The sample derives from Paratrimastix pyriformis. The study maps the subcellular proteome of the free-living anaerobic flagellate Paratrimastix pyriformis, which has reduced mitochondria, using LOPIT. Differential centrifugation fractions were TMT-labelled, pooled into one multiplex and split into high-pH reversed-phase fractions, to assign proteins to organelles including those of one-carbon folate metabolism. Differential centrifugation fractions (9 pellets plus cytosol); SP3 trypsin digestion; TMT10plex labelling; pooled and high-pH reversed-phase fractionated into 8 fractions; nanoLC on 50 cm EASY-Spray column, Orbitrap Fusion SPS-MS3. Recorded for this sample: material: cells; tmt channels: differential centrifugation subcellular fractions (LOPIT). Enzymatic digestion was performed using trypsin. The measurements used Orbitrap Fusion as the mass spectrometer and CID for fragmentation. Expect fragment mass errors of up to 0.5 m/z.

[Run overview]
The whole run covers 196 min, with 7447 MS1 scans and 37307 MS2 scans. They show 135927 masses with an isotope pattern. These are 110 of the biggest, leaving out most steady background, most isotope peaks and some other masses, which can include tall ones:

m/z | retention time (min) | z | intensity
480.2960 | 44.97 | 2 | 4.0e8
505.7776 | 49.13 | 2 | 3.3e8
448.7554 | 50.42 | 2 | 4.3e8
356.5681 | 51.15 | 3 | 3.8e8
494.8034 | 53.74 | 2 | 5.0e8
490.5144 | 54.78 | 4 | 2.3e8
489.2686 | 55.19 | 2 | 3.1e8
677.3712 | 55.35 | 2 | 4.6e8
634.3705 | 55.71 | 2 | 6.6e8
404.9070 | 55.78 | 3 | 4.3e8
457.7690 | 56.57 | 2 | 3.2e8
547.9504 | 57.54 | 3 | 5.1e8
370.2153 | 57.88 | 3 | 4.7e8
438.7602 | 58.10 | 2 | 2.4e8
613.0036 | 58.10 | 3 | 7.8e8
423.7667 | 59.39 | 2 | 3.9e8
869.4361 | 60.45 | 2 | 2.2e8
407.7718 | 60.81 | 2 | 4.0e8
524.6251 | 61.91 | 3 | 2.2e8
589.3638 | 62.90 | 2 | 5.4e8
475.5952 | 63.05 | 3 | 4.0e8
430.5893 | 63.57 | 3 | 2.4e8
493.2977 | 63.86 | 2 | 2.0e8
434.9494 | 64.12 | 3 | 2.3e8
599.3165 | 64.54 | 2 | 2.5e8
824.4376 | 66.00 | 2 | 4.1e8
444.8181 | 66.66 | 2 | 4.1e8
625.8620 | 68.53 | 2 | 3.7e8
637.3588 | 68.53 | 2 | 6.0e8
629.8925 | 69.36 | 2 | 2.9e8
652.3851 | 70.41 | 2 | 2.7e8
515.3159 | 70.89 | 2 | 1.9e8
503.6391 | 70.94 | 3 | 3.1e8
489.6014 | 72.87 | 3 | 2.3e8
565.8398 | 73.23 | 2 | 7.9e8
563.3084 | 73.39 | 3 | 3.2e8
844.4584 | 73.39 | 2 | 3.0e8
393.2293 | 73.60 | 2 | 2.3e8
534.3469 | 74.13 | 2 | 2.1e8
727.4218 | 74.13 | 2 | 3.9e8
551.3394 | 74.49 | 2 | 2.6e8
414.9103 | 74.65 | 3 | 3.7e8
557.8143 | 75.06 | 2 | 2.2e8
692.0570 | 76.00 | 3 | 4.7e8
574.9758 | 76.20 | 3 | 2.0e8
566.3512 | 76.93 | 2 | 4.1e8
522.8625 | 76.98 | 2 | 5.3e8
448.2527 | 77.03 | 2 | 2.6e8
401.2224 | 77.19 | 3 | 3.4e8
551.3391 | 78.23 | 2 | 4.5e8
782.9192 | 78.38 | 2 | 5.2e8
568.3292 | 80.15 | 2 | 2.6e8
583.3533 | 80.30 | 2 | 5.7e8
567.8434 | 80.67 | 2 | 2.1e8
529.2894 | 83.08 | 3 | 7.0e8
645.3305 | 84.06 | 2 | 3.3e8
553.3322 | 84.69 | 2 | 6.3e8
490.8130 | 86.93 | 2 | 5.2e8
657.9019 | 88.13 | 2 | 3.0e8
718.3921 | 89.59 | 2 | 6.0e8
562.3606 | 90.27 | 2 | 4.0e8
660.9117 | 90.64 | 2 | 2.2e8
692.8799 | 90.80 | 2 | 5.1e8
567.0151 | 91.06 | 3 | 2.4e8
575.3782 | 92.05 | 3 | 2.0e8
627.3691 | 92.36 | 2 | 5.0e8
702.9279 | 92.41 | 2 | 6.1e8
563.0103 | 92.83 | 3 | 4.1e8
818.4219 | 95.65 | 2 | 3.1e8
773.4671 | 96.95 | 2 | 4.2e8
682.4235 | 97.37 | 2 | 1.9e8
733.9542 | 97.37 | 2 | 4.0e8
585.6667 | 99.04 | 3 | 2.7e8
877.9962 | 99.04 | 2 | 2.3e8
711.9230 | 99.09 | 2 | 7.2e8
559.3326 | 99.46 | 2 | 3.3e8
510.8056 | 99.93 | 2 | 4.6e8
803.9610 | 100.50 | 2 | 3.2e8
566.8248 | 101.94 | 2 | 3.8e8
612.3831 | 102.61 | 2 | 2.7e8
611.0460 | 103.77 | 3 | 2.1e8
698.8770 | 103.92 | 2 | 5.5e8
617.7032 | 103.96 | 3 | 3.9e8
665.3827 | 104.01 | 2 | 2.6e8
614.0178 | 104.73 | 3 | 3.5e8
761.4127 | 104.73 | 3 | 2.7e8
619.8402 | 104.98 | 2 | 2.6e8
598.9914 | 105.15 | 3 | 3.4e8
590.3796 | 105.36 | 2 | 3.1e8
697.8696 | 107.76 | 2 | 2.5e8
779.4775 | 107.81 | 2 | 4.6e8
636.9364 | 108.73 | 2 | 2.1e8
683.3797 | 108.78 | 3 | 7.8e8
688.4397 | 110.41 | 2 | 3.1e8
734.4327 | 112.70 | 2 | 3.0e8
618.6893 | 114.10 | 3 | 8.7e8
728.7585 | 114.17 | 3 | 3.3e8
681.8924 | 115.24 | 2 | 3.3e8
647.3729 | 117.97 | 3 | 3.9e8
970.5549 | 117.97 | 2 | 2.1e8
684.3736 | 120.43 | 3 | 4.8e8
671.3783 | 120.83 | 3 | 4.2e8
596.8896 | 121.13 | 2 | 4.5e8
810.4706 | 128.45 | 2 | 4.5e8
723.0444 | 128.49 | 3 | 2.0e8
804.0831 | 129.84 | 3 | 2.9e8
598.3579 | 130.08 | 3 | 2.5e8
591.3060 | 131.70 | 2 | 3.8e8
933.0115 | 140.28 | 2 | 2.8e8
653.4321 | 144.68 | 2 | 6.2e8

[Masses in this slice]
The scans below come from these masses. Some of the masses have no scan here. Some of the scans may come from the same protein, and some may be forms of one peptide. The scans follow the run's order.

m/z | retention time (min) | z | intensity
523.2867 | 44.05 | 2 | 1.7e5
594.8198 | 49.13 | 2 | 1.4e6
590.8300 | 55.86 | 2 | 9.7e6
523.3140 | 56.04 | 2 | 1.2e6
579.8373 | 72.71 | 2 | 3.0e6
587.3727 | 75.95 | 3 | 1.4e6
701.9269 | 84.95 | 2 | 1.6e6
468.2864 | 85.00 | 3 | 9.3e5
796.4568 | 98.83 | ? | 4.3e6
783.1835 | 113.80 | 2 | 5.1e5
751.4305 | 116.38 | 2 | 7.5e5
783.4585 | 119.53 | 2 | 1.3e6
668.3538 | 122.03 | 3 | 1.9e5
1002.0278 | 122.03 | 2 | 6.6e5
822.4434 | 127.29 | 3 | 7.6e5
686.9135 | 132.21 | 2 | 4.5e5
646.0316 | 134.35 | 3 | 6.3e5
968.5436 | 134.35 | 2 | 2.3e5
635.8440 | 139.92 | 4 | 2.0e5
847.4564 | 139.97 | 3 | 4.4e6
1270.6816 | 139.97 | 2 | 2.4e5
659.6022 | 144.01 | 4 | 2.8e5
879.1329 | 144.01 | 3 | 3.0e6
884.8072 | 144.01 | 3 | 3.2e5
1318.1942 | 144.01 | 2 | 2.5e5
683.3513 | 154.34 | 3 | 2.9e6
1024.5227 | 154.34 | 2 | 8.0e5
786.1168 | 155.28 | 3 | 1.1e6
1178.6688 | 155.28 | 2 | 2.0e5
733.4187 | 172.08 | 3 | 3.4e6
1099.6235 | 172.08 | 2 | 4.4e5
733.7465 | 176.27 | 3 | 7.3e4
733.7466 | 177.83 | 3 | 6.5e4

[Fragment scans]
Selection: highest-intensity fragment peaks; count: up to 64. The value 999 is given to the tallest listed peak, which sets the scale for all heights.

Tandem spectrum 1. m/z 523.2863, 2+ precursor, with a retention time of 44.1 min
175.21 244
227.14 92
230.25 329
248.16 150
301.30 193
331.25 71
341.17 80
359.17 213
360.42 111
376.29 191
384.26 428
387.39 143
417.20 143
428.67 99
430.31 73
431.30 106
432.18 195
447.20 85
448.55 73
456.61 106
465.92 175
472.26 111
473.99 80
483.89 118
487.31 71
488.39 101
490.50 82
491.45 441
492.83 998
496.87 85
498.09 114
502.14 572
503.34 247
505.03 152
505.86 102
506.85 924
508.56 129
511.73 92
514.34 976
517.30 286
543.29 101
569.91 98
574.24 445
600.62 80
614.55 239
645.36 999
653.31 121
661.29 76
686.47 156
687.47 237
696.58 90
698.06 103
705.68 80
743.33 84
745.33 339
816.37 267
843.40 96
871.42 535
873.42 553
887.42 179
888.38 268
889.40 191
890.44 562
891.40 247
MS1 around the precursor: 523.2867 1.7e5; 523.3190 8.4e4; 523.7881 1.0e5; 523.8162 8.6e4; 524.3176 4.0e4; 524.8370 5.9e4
Best match: (+229.16)-AMAAAPER (near certain)
Ion assignments:
- 175.21: y1
- 301.30: b1
- 432.18: b2
- 472.26: y4
- 514.34: parent-H2O++
- 543.29: y5
- 574.24: b4
- 645.36: b5
- 745.33: y7
- 871.42: b7

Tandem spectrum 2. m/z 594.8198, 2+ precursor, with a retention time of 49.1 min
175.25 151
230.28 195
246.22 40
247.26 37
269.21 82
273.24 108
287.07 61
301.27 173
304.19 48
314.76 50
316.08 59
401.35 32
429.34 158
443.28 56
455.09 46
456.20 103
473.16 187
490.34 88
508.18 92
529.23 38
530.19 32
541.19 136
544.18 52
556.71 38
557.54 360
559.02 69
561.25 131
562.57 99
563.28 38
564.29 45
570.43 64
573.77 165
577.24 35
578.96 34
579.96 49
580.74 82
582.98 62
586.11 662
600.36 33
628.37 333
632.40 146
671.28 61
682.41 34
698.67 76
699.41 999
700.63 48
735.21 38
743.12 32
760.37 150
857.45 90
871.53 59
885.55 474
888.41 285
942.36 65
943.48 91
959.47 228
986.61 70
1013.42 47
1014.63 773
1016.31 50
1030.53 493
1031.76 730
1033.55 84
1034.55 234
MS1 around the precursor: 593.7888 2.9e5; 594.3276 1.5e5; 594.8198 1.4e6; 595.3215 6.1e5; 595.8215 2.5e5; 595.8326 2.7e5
Best match: (+229.16)-AQQAAWER (near certain)
Ion assignments:
- 175.25: y1
- 273.24: a1
- 301.27: b1
- 304.19: y2
- 401.35: a2
- 429.34: b2
- 473.16: y3-NH3
- 490.34: y3
- 557.54: b3
- 561.25: y4
- 586.11: parent-H2O++
- 628.37: b4
- 632.40: y5
- 682.41: b5-NH3
- 699.41: b5
- 760.37: y6
- 871.53: y7-NH3
- 885.55: b6
- 888.41: y7
- 986.61: a7
- 1014.63: b7

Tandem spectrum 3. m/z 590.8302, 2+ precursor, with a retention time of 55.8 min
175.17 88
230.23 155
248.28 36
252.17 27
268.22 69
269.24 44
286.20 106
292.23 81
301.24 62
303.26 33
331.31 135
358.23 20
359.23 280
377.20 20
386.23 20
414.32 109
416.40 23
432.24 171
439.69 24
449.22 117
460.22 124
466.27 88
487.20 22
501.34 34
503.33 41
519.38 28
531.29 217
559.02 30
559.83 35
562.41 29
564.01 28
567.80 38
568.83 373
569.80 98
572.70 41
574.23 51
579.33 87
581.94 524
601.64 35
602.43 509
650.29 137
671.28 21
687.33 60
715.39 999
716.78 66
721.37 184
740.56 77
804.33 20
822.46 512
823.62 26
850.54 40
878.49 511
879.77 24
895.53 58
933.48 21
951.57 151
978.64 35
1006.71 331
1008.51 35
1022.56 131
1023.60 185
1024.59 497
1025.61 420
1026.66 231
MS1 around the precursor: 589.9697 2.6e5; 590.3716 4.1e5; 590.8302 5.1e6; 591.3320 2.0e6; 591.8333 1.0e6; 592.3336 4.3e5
Best match: (+229.16)-ETAALYQR (near certain)
Ion assignments:
- 175.17: y1
- 286.20: y2-NH3
- 303.26: y2
- 331.31: a1
- 359.23: b1
- 432.24: a2
- 449.22: y3-NH3
- 460.22: b2
- 466.27: y3
- 503.33: a3
- 531.29: b3
- 579.33: y4
- 581.94: parent-H2O++
- 602.43: b4
- 650.29: y5
- 715.39: b5
- 721.37: y6
- 822.46: y7
- 823.62: y7 13C
- 850.54: a6
- 878.49: b6
- 978.64: a7
- 1006.71: b7

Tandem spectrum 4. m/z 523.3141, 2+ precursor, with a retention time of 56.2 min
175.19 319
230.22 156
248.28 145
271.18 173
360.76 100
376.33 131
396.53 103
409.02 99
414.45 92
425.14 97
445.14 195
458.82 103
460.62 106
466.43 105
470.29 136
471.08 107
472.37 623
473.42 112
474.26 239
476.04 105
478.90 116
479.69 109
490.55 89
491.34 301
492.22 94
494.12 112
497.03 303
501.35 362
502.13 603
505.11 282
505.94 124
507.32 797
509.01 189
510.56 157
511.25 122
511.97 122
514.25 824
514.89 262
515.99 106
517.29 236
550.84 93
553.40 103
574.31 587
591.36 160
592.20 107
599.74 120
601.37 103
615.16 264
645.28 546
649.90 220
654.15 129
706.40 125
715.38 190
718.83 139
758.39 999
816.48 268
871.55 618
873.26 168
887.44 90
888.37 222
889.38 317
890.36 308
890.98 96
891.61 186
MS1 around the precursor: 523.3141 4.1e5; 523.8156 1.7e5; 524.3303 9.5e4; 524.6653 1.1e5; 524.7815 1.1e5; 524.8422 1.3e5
Best match: (+229.16)-TNEAILR (very likely)
Ion assignments:
- 175.19: y1
- 271.18: y2-NH3
- 445.14: b2
- 472.37: y4
- 473.42: y4 13C
- 514.25: parent-H2O++
- 574.31: b3
- 601.37: y5
- 645.28: b4
- 715.38: y6
- 758.39: b5
- 871.55: b6

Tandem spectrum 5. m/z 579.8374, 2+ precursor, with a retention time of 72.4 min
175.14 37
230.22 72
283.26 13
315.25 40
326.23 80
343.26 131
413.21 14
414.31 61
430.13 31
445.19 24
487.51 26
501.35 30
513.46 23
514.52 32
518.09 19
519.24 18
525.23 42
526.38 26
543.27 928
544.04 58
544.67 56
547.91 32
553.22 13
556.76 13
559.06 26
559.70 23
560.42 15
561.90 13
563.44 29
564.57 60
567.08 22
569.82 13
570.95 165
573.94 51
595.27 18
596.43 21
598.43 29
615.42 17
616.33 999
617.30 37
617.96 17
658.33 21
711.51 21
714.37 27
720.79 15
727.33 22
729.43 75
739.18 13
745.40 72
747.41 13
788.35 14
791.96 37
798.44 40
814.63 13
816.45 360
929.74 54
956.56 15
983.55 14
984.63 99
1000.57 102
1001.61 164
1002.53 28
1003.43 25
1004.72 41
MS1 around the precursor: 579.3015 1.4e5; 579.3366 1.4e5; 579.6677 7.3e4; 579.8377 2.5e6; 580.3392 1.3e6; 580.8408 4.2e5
Best match: (+229.16)-LASDLSPAR (near certain)
Ion assignments:
- 175.14: y1
- 315.25: a1
- 326.23: y3-NH3
- 343.26: y3 or b1
- 414.31: b2
- 501.35: b3
- 543.27: y5
- 570.95: parent-H2O++
- 598.43: b4-H2O
- 616.33: b4
- 617.30: b4 13C
- 658.33: y6
- 711.51: b5-H2O
- 727.33: y7-H2O
- 729.43: b5
- 745.40: y7
- 816.45: y8
- 984.63: b8

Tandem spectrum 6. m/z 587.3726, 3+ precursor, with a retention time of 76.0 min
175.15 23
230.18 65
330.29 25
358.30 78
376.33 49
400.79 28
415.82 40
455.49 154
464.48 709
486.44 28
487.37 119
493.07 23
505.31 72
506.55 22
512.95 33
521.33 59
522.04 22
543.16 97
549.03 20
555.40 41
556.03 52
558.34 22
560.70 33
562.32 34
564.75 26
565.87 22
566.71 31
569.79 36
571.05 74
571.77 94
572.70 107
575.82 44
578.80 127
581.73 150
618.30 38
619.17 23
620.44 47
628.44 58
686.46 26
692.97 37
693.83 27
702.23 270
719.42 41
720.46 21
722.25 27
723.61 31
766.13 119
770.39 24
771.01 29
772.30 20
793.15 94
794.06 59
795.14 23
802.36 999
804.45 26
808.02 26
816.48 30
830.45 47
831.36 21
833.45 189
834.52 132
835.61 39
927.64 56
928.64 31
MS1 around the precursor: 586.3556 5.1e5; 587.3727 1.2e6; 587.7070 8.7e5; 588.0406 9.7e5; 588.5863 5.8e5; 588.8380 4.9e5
Best match: (+229.16)-QFLTNPPK(+229.16)K(+229.16) (near certain)
Ion assignments:
- 330.29: a1
- 376.33: y1
- 464.48: y4++
- 487.37: b2-H2O
- 505.31: b2
- 521.33: y5++
- 571.77: y6++
- 581.73: parent-H2O+++
- 618.30: b3
- 628.44: y7++
- 702.23: y8++
- 719.42: b4
- 720.46: b4 13C
- 833.45: b5
- 927.64: y4
- 928.64: y4 13C

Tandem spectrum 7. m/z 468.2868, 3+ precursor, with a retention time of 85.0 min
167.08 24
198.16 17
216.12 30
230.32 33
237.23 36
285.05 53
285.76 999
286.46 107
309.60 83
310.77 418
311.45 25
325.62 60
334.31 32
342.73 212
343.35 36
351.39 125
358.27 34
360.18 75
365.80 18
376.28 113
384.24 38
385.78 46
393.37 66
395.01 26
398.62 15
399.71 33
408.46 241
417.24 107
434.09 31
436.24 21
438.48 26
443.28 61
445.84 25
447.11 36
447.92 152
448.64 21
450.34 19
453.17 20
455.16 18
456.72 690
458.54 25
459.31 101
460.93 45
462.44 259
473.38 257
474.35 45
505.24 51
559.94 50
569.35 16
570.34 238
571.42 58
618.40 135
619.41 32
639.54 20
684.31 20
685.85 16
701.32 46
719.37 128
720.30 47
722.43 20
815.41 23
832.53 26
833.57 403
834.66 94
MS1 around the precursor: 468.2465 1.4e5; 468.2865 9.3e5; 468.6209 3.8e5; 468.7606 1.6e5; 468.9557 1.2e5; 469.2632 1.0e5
Against scan 6, the neutral mass is about 357.26 Da lighter. Shared peaks include scan 6's b3, b4, b5 and y1. Shifted by that mass, divided by the ion's charge: scan 6's y4 to 570.34 (y3 here), y4++ to 285.76 (y3++ here), y5++ to 342.73 (y4++ here), y6++ to 393.37 (y5++ here).
Best match: (+229.16)-QFLTNPPK(+229.16) (near certain)
Ion assignments:
- 285.76: y3++
- 342.73: y4++
- 351.39: b4-H2O++
- 360.18: b4++
- 376.28: y1
- 393.37: y5++
- 408.46: b5-H2O++
- 417.24: b5++
- 456.72: b6-H2O++
- 462.44: parent-H2O+++
- 473.38: y2
- 474.35: y2 13C
- 570.34: y3
- 571.42: y3 13C
- 618.40: b3
- 619.41: b3 13C
- 719.37: b4
- 720.30: b4 13C
- 833.57: b5
- 834.66: b5 13C

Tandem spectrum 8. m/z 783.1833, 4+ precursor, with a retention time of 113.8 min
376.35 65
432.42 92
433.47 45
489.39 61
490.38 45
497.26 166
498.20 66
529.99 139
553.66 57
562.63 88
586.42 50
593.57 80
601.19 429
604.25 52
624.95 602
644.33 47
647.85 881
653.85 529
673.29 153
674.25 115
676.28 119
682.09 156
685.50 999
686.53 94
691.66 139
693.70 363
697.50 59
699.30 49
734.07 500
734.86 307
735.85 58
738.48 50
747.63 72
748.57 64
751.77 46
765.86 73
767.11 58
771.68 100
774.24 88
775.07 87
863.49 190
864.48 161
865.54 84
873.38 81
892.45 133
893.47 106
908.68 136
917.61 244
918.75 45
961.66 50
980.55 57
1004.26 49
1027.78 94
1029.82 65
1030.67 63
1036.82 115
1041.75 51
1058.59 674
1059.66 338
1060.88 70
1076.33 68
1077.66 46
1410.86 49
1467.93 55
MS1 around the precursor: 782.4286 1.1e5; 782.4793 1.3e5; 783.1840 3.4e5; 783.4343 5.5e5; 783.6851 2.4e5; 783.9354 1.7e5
Best match: (+229.16)-K(+229.16)GPFALIAEYHDASLPANTATQISR (likely)
Ion assignments:
- 529.99: y10++
- 593.57: b7++
- 601.19: b12+++
- 604.25: y5
- 624.95: b13+++
- 644.33: b2
- 653.85: b14+++
- 691.66: b15+++
- 693.70: b9++
- 873.38: y16++ or y8-NH3
- 892.45: b12-NH3++ or b12-H2O++
- 961.66: y9
- 1027.78: b15-H2O++
- 1029.82: y19++
- 1036.82: b15++
- 1058.59: y10
- 1059.66: y10 13C

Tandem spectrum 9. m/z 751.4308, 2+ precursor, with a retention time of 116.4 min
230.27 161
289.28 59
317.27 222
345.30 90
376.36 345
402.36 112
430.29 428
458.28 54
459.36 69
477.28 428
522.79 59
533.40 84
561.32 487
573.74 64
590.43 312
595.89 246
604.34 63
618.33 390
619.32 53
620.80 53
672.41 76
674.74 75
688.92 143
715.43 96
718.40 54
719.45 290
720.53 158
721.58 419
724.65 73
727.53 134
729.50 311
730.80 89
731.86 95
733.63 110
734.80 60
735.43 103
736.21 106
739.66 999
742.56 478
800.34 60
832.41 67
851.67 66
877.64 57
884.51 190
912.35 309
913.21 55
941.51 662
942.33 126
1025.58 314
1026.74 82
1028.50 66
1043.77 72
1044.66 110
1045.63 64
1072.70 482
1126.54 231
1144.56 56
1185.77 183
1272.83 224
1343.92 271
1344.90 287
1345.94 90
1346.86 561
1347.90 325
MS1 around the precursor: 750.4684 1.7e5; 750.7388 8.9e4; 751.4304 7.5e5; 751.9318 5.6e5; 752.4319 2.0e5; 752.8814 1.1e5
Best match: (+229.16)-SLMGMYLTK(+229.16) (near certain)
Ion assignments:
- 289.28: a1
- 317.27: b1
- 376.36: y1
- 402.36: a2
- 430.29: b2
- 459.36: y2-H2O
- 477.28: y2
- 533.40: a3
- 561.32: b3
- 590.43: y3
- 618.33: b4
- 619.32: b4 13C
- 735.43: y4-H2O
- 742.56: parent-H2O++
- 884.51: y5
- 912.35: b6
- 913.21: b6 13C
- 941.51: y6
- 942.33: y6 13C
- 1025.58: b7
- 1026.74: b7 13C
- 1072.70: y7
- 1126.54: b8
- 1185.77: y8

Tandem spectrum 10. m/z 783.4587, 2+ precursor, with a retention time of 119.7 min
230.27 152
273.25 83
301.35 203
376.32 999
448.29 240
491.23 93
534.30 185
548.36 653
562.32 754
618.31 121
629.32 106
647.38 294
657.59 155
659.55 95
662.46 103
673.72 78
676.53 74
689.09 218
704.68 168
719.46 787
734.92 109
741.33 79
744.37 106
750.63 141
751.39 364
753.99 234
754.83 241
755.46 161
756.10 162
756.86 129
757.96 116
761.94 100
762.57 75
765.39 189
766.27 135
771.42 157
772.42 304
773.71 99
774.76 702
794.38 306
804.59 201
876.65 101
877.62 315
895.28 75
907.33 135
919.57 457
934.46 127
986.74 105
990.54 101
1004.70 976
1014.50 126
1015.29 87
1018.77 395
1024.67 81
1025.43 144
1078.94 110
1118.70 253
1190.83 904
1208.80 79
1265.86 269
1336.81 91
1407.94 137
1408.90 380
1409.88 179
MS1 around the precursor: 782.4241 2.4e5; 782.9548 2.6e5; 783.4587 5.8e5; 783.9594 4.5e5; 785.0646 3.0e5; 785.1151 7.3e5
Best match: (+229.16)-AFNPLFVGDK(+229.16) (near certain)
Ion assignments:
- 273.25: a1
- 301.35: b1
- 376.32: y1
- 448.29: b2
- 491.23: y2
- 534.30: a3
- 548.36: y3
- 562.32: b3
- 629.32: y4-H2O
- 647.38: y4
- 659.55: b4
- 755.46: b5-NH3
- 772.42: b5
- 774.76: parent-H2O++
- 794.38: y5
- 919.57: b6
- 1004.70: y7
- 1018.77: b7
- 1118.70: y8
- 1190.83: b9
- 1265.86: y9

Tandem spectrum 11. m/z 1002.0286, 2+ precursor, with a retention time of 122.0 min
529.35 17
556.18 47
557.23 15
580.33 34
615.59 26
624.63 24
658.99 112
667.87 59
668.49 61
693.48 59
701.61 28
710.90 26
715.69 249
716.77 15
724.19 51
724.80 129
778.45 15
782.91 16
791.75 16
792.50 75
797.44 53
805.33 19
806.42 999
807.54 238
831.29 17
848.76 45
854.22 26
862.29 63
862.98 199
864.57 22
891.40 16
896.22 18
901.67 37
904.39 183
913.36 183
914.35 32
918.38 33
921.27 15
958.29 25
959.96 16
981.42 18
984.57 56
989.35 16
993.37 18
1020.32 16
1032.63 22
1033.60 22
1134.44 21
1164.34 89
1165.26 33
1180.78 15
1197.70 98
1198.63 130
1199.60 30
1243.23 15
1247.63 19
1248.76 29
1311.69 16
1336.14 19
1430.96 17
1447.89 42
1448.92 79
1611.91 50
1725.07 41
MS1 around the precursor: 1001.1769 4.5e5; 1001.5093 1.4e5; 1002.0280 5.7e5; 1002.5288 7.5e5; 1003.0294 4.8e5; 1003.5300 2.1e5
Best match: (+229.16)-VHNLLPETNSLYITC(+57.02) (near certain)
Ion assignments:
- 556.18: y4
- 557.23: y4 13C
- 580.33: b3
- 658.99: b10-H2O++
- 693.48: b4
- 715.69: b11-H2O++
- 724.80: b11++
- 806.42: b5
- 807.54: b5 13C
- 862.98: b13++
- 913.36: b14++
- 1032.63: b7
- 1197.70: y10
- 1447.89: b11

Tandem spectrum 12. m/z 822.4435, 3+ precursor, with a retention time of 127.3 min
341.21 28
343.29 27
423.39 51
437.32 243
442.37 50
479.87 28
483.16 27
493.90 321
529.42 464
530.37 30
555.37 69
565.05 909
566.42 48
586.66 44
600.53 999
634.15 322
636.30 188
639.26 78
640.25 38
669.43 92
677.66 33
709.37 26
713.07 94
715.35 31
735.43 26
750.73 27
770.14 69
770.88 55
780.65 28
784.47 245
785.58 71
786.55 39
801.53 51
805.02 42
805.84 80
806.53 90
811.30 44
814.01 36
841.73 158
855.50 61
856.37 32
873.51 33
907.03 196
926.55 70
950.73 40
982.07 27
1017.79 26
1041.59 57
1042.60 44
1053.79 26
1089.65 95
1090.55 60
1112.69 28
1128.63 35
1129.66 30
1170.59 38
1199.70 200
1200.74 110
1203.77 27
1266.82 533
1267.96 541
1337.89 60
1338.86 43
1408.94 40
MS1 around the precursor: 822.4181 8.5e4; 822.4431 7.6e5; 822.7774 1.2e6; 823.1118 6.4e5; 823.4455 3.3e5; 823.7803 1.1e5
Best match: (+229.16)-DFFPHLAAAPGADAAPALAAVSR (near certain)
Ion assignments:
- 343.29: y3-H2O
- 437.32: b5++
- 493.90: b6++
- 529.42: b7++
- 565.05: b8++
- 600.53: b9++
- 634.15: y14++
- 639.26: b3
- 640.25: b3 13C
- 669.43: y15++ or y7-H2O
- 713.07: b12++
- 784.47: y8
- 785.58: y8 13C
- 805.84: b14++
- 841.73: b15++
- 855.50: y9
- 856.37: y9 13C
- 873.51: b5
- 926.55: y10
- 982.07: b18++
- 1017.79: b19++
- 1041.59: y11
- 1042.60: y11 13C
- 1112.69: y12
- 1128.63: b8
- 1129.66: b8 13C
- 1199.70: b9
- 1200.74: b9 13C
- 1266.82: y14

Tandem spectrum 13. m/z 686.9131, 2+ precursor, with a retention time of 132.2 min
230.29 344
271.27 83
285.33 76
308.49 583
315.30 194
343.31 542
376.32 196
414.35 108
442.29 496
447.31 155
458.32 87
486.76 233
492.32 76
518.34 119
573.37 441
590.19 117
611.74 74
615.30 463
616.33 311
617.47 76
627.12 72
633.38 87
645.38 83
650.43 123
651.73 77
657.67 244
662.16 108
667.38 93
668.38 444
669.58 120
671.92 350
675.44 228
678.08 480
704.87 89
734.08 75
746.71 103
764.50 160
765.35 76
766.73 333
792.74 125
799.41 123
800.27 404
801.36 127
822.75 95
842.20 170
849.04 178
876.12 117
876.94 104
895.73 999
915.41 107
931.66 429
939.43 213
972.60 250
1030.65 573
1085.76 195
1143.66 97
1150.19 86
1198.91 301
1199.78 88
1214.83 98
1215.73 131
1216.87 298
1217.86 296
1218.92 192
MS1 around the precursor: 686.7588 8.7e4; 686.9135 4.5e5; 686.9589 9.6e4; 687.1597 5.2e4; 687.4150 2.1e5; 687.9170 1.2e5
Best match: (+229.16)-LVMDLNGIIR (near certain)
Ion assignments:
- 271.27: y2-NH3
- 315.30: a1
- 343.31: b1
- 414.35: a2
- 442.29: b2
- 458.32: y4
- 573.37: b3
- 678.08: parent-H2O++
- 800.27: y7
- 801.36: y7 13C
- 915.41: b6
- 931.66: y8
- 972.60: b7
- 1030.65: y9
- 1085.76: b8
- 1198.91: b9
- 1199.78: b9 13C

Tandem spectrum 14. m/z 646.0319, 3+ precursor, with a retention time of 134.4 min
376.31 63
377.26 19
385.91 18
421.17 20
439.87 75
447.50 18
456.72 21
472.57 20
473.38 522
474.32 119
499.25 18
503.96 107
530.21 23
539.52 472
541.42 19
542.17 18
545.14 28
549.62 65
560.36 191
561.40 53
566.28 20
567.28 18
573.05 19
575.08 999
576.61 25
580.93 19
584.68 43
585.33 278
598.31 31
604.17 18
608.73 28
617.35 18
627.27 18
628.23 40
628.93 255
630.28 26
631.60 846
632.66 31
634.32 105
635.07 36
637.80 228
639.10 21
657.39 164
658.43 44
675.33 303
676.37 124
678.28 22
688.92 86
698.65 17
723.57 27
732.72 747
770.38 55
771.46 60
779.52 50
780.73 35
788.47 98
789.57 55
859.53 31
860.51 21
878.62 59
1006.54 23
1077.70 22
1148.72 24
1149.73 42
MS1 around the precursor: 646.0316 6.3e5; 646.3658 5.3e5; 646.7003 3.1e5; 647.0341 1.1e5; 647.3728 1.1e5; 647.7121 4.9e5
Best match: (+229.16)-SLDSFVQAAIDSPK(+229.16) (near certain)
Ion assignments:
- 376.31: y1
- 377.26: y1 13C
- 473.38: y2
- 474.32: y2 13C
- 503.96: b7++
- 539.52: b8++
- 560.36: y3
- 561.40: y3 13C
- 575.08: b9++
- 631.60: b10++
- 657.39: y4-H2O
- 675.33: y4
- 676.37: y4 13C
- 688.92: b11++
- 732.72: b12++
- 770.38: y5-H2O
- 771.46: y5-NH3
- 779.52: b5
- 788.47: y5
- 789.57: y5 13C
- 859.53: y6
- 878.62: b6
- 1006.54: b7
- 1077.70: b8
- 1148.72: b9

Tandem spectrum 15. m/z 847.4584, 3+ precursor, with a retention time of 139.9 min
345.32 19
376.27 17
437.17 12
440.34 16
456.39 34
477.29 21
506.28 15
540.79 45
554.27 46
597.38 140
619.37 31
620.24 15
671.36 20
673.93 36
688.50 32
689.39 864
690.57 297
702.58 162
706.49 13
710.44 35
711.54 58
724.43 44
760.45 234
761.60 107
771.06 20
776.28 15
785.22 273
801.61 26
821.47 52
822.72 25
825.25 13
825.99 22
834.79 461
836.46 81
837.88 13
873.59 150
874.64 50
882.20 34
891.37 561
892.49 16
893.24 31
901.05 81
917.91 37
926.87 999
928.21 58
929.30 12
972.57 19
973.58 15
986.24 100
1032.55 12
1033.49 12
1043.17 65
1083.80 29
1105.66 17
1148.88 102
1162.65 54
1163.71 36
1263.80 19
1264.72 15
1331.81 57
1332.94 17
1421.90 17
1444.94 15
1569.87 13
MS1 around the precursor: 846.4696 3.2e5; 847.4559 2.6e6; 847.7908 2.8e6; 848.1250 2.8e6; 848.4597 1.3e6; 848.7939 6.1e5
Best match: (+229.16)-LIYSDPDETTGFVLAPDTK(+229.16) (near certain)
Ion assignments:
- 456.39: b2
- 477.29: y2
- 619.37: b3
- 620.24: b3 13C
- 673.93: b10-H2O++
- 688.50: b4-H2O
- 689.39: y4
- 690.57: y4 13C
- 702.58: b11-H2O++
- 706.49: b4
- 711.54: b11++
- 760.45: y5
- 761.60: y5 13C
- 785.22: b12++
- 821.47: b5
- 834.79: b13++
- 873.59: y6
- 874.64: y6 13C
- 882.20: b14-H2O++
- 891.37: b14++
- 926.87: b15++
- 1043.17: y17++
- 1162.65: b8
- 1163.71: b8 13C

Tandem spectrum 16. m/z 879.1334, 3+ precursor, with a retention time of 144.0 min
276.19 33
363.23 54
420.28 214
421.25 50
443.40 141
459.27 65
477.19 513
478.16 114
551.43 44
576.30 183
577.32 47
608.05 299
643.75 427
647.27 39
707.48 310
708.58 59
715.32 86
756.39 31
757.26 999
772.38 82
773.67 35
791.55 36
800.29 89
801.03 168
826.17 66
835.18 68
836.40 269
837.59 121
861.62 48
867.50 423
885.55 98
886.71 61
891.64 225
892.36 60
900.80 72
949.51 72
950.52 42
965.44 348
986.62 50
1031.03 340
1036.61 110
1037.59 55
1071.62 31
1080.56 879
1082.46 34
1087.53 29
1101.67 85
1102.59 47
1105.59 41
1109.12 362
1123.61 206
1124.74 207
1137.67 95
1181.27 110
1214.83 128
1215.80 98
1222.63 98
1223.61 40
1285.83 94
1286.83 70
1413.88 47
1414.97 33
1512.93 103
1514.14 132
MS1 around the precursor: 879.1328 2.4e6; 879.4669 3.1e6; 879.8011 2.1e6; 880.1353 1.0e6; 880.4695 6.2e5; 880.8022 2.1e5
Best match: (+229.16)-ALTEAGITDIAQVSSLEMVGGSTR (near certain)
Ion assignments:
- 276.19: y2
- 363.23: y3
- 420.28: y4
- 421.25: y4 13C
- 443.40: b7++
- 459.27: y5-H2O
- 477.19: y5
- 478.16: y5 13C
- 576.30: y6
- 577.32: y6 13C
- 608.05: b10++
- 707.48: y7 or b12++
- 715.32: b5
- 757.26: b13++
- 772.38: b6
- 791.55: b14-H2O++
- 800.29: b14++
- 835.18: b15-H2O++
- 836.40: y8
- 837.59: y8 13C
- 885.55: b7
- 886.71: b7 13C
- 891.64: b16-H2O++
- 900.80: b16++
- 949.51: y9
- 950.52: y9 13C
- 965.44: b17++
- 986.62: b8
- 1031.03: b18++
- 1036.61: y10
- 1037.59: y10 13C
- 1080.56: b19++
- 1101.67: b9
- 1102.59: b9 13C
- 1105.59: y11-H2O
- 1123.61: y11
- 1214.83: b10
- 1215.80: b10 13C
- 1222.63: y12
- 1223.61: y12 13C
- 1285.83: b11
- 1286.83: b11 13C
- 1413.88: b12
- 1414.97: b12 13C
- 1512.93: b13

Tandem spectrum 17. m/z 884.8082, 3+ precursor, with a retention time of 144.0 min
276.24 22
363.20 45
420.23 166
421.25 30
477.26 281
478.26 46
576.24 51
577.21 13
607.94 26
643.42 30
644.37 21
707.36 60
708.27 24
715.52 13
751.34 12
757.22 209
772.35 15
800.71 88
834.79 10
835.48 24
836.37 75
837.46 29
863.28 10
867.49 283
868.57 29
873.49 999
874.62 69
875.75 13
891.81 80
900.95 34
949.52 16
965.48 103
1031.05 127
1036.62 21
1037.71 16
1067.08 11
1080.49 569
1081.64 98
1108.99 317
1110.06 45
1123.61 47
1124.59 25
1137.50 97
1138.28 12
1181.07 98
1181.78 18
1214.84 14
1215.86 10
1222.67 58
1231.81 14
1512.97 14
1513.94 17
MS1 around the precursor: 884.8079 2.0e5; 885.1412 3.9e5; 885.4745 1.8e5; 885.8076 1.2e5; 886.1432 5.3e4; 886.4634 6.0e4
Best match: (+229.16)-ALTEAGITDIAQVSSLEM(+15.99)VGGSTR isolated at M+1 (very likely)
Ion assignments:
- 276.24: y2
- 363.20: y3
- 420.23: y4
- 421.25: y4 13C
- 477.26: y5
- 478.26: y5 13C
- 576.24: y6
- 577.21: y6 13C
- 607.94: b10++
- 643.42: b11++
- 707.36: b12++
- 757.22: b13++
- 800.71: b14++
- 867.49: b7-H2O
- 868.57: b7-H2O 13C
- 965.48: y9

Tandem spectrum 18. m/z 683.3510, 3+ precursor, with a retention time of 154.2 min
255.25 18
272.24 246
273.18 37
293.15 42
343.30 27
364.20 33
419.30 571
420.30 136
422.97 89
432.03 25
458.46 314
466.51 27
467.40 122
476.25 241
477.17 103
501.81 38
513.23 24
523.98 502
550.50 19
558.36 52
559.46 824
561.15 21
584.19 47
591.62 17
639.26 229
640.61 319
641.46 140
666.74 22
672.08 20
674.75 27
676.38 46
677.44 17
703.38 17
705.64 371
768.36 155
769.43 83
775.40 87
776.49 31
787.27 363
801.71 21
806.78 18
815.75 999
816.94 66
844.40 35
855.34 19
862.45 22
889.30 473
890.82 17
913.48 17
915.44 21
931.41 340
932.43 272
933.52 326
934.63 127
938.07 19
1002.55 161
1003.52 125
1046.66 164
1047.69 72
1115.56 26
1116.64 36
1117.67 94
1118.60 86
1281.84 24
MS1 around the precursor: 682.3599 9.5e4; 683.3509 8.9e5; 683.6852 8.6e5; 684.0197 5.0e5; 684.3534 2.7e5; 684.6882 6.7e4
Best match: (+229.16)-IMSDVSAIAYEYGFPR (near certain)
Ion assignments:
- 272.24: y2
- 343.30: b1
- 419.30: y3
- 420.30: y3 13C
- 467.40: b7++
- 476.25: y4
- 477.17: y4 13C
- 501.81: y8++
- 523.98: b8++
- 558.36: y9++
- 559.46: b9++
- 639.26: y5
- 640.61: b10++
- 676.38: b4
- 677.44: b4 13C
- 705.64: b11++
- 768.36: y6
- 769.43: y6 13C
- 775.40: b5
- 776.49: b5 13C
- 787.27: b12++
- 815.75: b13++
- 862.45: b6
- 889.30: b14++
- 915.44: b7-H2O
- 931.41: y7
- 933.52: b7
- 934.63: b7 13C
- 1002.55: y8
- 1003.52: y8 13C
- 1046.66: b8
- 1047.69: b8 13C
- 1115.56: y9
- 1117.67: b9

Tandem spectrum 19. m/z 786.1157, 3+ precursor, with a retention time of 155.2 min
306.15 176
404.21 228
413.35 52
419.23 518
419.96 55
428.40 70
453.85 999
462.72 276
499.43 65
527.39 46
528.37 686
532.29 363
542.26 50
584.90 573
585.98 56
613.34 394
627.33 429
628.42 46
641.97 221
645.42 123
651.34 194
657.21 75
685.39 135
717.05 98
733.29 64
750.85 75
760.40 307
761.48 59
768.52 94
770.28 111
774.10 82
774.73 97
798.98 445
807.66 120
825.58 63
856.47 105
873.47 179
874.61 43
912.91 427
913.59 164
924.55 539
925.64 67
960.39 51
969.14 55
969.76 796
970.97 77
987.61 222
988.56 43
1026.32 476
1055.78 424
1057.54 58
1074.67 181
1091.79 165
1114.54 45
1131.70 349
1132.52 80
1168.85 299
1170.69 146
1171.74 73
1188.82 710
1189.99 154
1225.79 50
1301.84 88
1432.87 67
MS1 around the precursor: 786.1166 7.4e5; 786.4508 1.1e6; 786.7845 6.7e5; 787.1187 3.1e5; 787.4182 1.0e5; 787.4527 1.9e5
Best match: (+229.16)-VVAQPTVMIGGSNIDLLLMR (near certain)
Ion assignments:
- 306.15: y2
- 419.23: y3
- 428.40: b2
- 499.43: b3
- 528.37: b8++
- 532.29: y4
- 584.90: b9++
- 613.34: b10++
- 627.33: b4
- 641.97: b11++
- 645.42: y5
- 651.34: y12++
- 685.39: b12++
- 717.05: y13++
- 760.40: y6
- 761.48: y6 13C
- 798.98: b14++
- 825.58: b6
- 873.47: y7
- 874.61: y7 13C
- 912.91: b16++
- 924.55: b7
- 925.64: b7 13C
- 969.76: b17++
- 987.61: y8
- 988.56: y8 13C
- 1026.32: b18++
- 1055.78: b8
- 1057.54: y9-NH3
- 1074.67: y9
- 1091.79: b19++
- 1114.54: y10-NH3
- 1131.70: y10
- 1132.52: y10 13C
- 1168.85: b9
- 1170.69: y11-H2O
- 1171.74: y11-H2O 13C
- 1188.82: y11
- 1189.99: y11 13C
- 1225.79: b10
- 1301.84: y12
- 1432.87: y13

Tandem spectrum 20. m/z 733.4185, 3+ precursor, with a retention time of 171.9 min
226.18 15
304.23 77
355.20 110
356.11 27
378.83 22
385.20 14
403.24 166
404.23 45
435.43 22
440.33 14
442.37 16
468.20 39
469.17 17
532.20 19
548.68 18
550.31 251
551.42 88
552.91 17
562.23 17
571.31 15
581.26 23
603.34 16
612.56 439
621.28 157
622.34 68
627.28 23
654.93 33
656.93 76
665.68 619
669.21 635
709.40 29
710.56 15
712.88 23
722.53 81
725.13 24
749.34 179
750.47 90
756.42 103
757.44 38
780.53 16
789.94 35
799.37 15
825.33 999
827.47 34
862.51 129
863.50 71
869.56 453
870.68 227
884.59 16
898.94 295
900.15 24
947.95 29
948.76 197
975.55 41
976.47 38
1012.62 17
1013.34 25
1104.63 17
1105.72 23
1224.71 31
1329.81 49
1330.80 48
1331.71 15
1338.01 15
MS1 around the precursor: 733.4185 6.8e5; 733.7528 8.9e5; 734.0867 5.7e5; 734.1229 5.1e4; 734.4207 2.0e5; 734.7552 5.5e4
Best match: (+229.16)-VLGQELPQEILQAFVER (near certain)
Ion assignments:
- 304.23: y2
- 403.24: y3
- 404.23: y3 13C
- 442.37: b2
- 550.31: y4
- 551.42: y4 13C
- 612.56: b9++
- 621.28: y5
- 622.34: y5 13C
- 627.28: b4
- 665.68: y11++
- 669.21: b10++
- 712.88: y12-H2O++
- 749.34: y6
- 750.47: y6 13C
- 756.42: b5
- 757.44: b5 13C
- 789.94: b12++
- 825.33: b13++
- 862.51: y7
- 863.50: y7 13C
- 869.56: b6
- 870.68: b6 13C
- 898.94: b14++
- 975.55: y8
- 1104.63: y9
- 1329.81: y11
- 1330.80: y11 13C

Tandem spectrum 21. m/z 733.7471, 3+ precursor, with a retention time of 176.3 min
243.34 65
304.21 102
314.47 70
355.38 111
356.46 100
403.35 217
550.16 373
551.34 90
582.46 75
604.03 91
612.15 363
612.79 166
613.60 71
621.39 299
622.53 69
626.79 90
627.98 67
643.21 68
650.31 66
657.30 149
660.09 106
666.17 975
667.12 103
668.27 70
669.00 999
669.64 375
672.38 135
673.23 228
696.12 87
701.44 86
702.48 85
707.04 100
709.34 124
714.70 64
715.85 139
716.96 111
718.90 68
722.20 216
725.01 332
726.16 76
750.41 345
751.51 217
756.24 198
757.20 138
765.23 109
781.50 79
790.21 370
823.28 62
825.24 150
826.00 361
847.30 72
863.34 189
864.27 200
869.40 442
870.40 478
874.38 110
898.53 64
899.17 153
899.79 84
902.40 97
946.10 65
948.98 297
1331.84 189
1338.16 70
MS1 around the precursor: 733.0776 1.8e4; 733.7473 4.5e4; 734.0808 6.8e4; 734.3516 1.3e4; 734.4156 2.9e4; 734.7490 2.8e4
Compared with scan 20, the neutral mass is about 0.99 Da heavier. The peaks in common include scan 20's b12++, b13++, b14++, y2, y3, y4, y5 and y11++.
Best match: (+229.16)-VLGQELPQEILQ(+0.98)AFVER (near certain)
Ion assignments:
- 304.21: y2
- 403.35: y3
- 550.16: y4
- 551.34: y4 13C
- 612.15: b9++
- 621.39: y5
- 622.53: y5 13C
- 666.17: y11++
- 669.00: b10++
- 722.20: y12++
- 725.01: b11++
- 750.41: y6
- 751.51: y6 13C
- 756.24: b5
- 790.21: b12++
- 825.24: b13++
- 863.34: y7
- 869.40: b6
- 870.40: y15-H2O++
- 899.17: b14++
- 948.98: b15++

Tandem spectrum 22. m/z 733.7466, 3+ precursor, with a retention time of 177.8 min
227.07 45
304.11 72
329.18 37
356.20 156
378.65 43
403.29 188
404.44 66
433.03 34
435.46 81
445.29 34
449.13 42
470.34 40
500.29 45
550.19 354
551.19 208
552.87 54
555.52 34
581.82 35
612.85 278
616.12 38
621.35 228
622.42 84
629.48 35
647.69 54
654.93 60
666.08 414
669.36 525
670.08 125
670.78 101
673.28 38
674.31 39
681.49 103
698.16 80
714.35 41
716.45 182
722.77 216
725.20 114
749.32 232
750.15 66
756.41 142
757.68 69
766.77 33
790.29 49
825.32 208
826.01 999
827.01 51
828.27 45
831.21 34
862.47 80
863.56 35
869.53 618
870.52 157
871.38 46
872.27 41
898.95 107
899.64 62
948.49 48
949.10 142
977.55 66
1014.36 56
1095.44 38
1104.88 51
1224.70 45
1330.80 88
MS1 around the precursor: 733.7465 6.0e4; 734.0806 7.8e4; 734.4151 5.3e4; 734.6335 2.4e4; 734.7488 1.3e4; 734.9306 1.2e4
Same precursor as scan 21. A modification may sit on another residue here, which would move the fragments between the two sites. Shared peaks include scan 21's b10++, b13++, b14++, y2, y3, y4, y5 and y11++.
Best match: (+229.16)-VLGQELPQ(+0.98)EILQAFVER (near certain)
Ion assignments:
- 304.11: y2
- 329.18: b1
- 403.29: y3
- 404.44: y3 13C
- 435.46: b6++
- 550.19: y4
- 552.87: y9++
- 612.85: b9++
- 621.35: y5
- 622.42: y5 13C
- 666.08: y11++
- 669.36: b10++
- 722.77: y12++
- 749.32: y6
- 750.15: y6 13C
- 756.41: b5
- 825.32: b13++
- 862.47: y7
- 863.56: y7 13C
- 869.53: b6
- 870.52: b6 13C
- 898.95: b14++
- 1095.44: b8
- 1224.70: b9
- 1330.80: y11

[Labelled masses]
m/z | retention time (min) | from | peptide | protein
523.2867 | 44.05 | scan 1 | (+229.16)-AMAAAPER | 97 kDa heat shock protein (A0ABQ8UTH8)
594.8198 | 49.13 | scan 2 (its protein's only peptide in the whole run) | (+229.16)-AQQAAWER | Zymogen granule membrane glycoprotein (A0ABQ8UT05) (rests on one peptide)
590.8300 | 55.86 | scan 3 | (+229.16)-ETAALYQR | Scavenger mRNA decapping enzyme (A0ABQ8UPB1)
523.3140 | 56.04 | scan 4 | (+229.16)-TNEAILR | Tubulin-tyrosine ligase (A0ABQ8UKM7)
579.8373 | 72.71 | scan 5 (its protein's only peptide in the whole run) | (+229.16)-LASDLSPAR | Uncharacterized protein (A0ABQ8UB50) (rests on one peptide)
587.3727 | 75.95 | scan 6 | (+229.16)-QFLTNPPK(+229.16)K(+229.16) | Cilia-and flagella-associated protein 96 (A0ABQ8URP6)
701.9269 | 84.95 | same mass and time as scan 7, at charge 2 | (+229.16)-QFLTNPPK(+229.16) | Cilia-and flagella-associated protein 96 (A0ABQ8URP6)
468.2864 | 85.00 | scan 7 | (+229.16)-QFLTNPPK(+229.16) | Cilia-and flagella-associated protein 96 (A0ABQ8URP6)
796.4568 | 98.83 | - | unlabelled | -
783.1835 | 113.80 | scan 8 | (+229.16)-K(+229.16)GPFALIAEYHDASLPANTATQISR (uncertain) | 97 kDa heat shock protein (A0ABQ8UTH8), if the peptide is right
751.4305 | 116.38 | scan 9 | (+229.16)-SLMGMYLTK(+229.16) | 97 kDa heat shock protein (A0ABQ8UTH8)
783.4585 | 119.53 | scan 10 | (+229.16)-AFNPLFVGDK(+229.16) | Cilia-and flagella-associated protein 96 (A0ABQ8URP6)
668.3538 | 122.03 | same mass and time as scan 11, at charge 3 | (+229.16)-VHNLLPETNSLYITC(+57.02) | Scavenger mRNA decapping enzyme (A0ABQ8UPB1)
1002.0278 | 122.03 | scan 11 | (+229.16)-VHNLLPETNSLYITC(+57.02) | Scavenger mRNA decapping enzyme (A0ABQ8UPB1)
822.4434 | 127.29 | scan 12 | (+229.16)-DFFPHLAAAPGADAAPALAAVSR | Tubulin-tyrosine ligase (A0ABQ8UKM7)
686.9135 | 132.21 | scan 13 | (+229.16)-LVMDLNGIIR | 97 kDa heat shock protein (A0ABQ8UTH8)
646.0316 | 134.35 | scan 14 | (+229.16)-SLDSFVQAAIDSPK(+229.16) | Tubulin-tyrosine ligase (A0ABQ8UKM7)
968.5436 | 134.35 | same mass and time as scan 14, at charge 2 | (+229.16)-SLDSFVQAAIDSPK(+229.16) | Tubulin-tyrosine ligase (A0ABQ8UKM7)
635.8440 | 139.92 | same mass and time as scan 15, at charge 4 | (+229.16)-LIYSDPDETTGFVLAPDTK(+229.16) | Scavenger mRNA decapping enzyme (A0ABQ8UPB1)
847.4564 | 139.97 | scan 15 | (+229.16)-LIYSDPDETTGFVLAPDTK(+229.16) | Scavenger mRNA decapping enzyme (A0ABQ8UPB1)
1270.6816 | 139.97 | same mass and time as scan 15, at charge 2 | (+229.16)-LIYSDPDETTGFVLAPDTK(+229.16) | Scavenger mRNA decapping enzyme (A0ABQ8UPB1)
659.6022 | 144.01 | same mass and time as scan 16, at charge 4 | (+229.16)-ALTEAGITDIAQVSSLEMVGGSTR | 97 kDa heat shock protein (A0ABQ8UTH8)
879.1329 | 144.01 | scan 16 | (+229.16)-ALTEAGITDIAQVSSLEMVGGSTR | 97 kDa heat shock protein (A0ABQ8UTH8)
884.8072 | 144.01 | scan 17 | (+229.16)-ALTEAGITDIAQVSSLEM(+15.99)VGGSTR isolated at M+1 | 97 kDa heat shock protein (A0ABQ8UTH8)
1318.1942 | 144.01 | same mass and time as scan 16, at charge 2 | (+229.16)-ALTEAGITDIAQVSSLEMVGGSTR | 97 kDa heat shock protein (A0ABQ8UTH8)
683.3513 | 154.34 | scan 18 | (+229.16)-IMSDVSAIAYEYGFPR | 97 kDa heat shock protein (A0ABQ8UTH8)
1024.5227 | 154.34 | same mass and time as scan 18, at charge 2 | (+229.16)-IMSDVSAIAYEYGFPR | 97 kDa heat shock protein (A0ABQ8UTH8)
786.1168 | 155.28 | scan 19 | (+229.16)-VVAQPTVMIGGSNIDLLLMR | 97 kDa heat shock protein (A0ABQ8UTH8)
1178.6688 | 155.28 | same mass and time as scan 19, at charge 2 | (+229.16)-VVAQPTVMIGGSNIDLLLMR | 97 kDa heat shock protein (A0ABQ8UTH8)
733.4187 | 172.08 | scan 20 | (+229.16)-VLGQELPQEILQAFVER | 97 kDa heat shock protein (A0ABQ8UTH8)
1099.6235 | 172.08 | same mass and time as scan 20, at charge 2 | (+229.16)-VLGQELPQEILQAFVER | 97 kDa heat shock protein (A0ABQ8UTH8)
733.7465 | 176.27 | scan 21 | (+229.16)-VLGQELPQEILQ(+0.98)AFVER | 97 kDa heat shock protein (A0ABQ8UTH8)
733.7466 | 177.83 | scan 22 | (+229.16)-VLGQELPQ(+0.98)EILQAFVER | 97 kDa heat shock protein (A0ABQ8UTH8)

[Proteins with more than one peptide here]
- Scans 1, 9, 13, 16, 17, 18, 19, 20, 21 and 22: 7 peptides of 97 kDa heat shock protein (PAPYR_1497, A0ABQ8UTH8). These scans cover residues 127-135, 186-201, 236-255, 336-359, 503-512, 677-693 and 808-815 of its 964 residues. Scan 8 may belong here too.
- Scans 3, 11 and 15: 3 peptides of Scavenger mRNA decapping enzyme (PAPYR_3683, A0ABQ8UPB1). These scans cover residues 36-50, 141-148 and 179-197 of its 330 residues.
- Scans 4, 12 and 14: 3 peptides of Tubulin-tyrosine ligase (PAPYR_4157, A0ABQ8UKM7). These scans cover residues 489-502, 972-978 and 1446-1468 of its 1956 residues.
- Scans 6, 7 and 10: 3 peptides of Cilia-and flagella-associated protein 96 (PAPYR_1457, A0ABQ8URP6). These scans cover residues 47-55 and 66-75 of its 295 residues.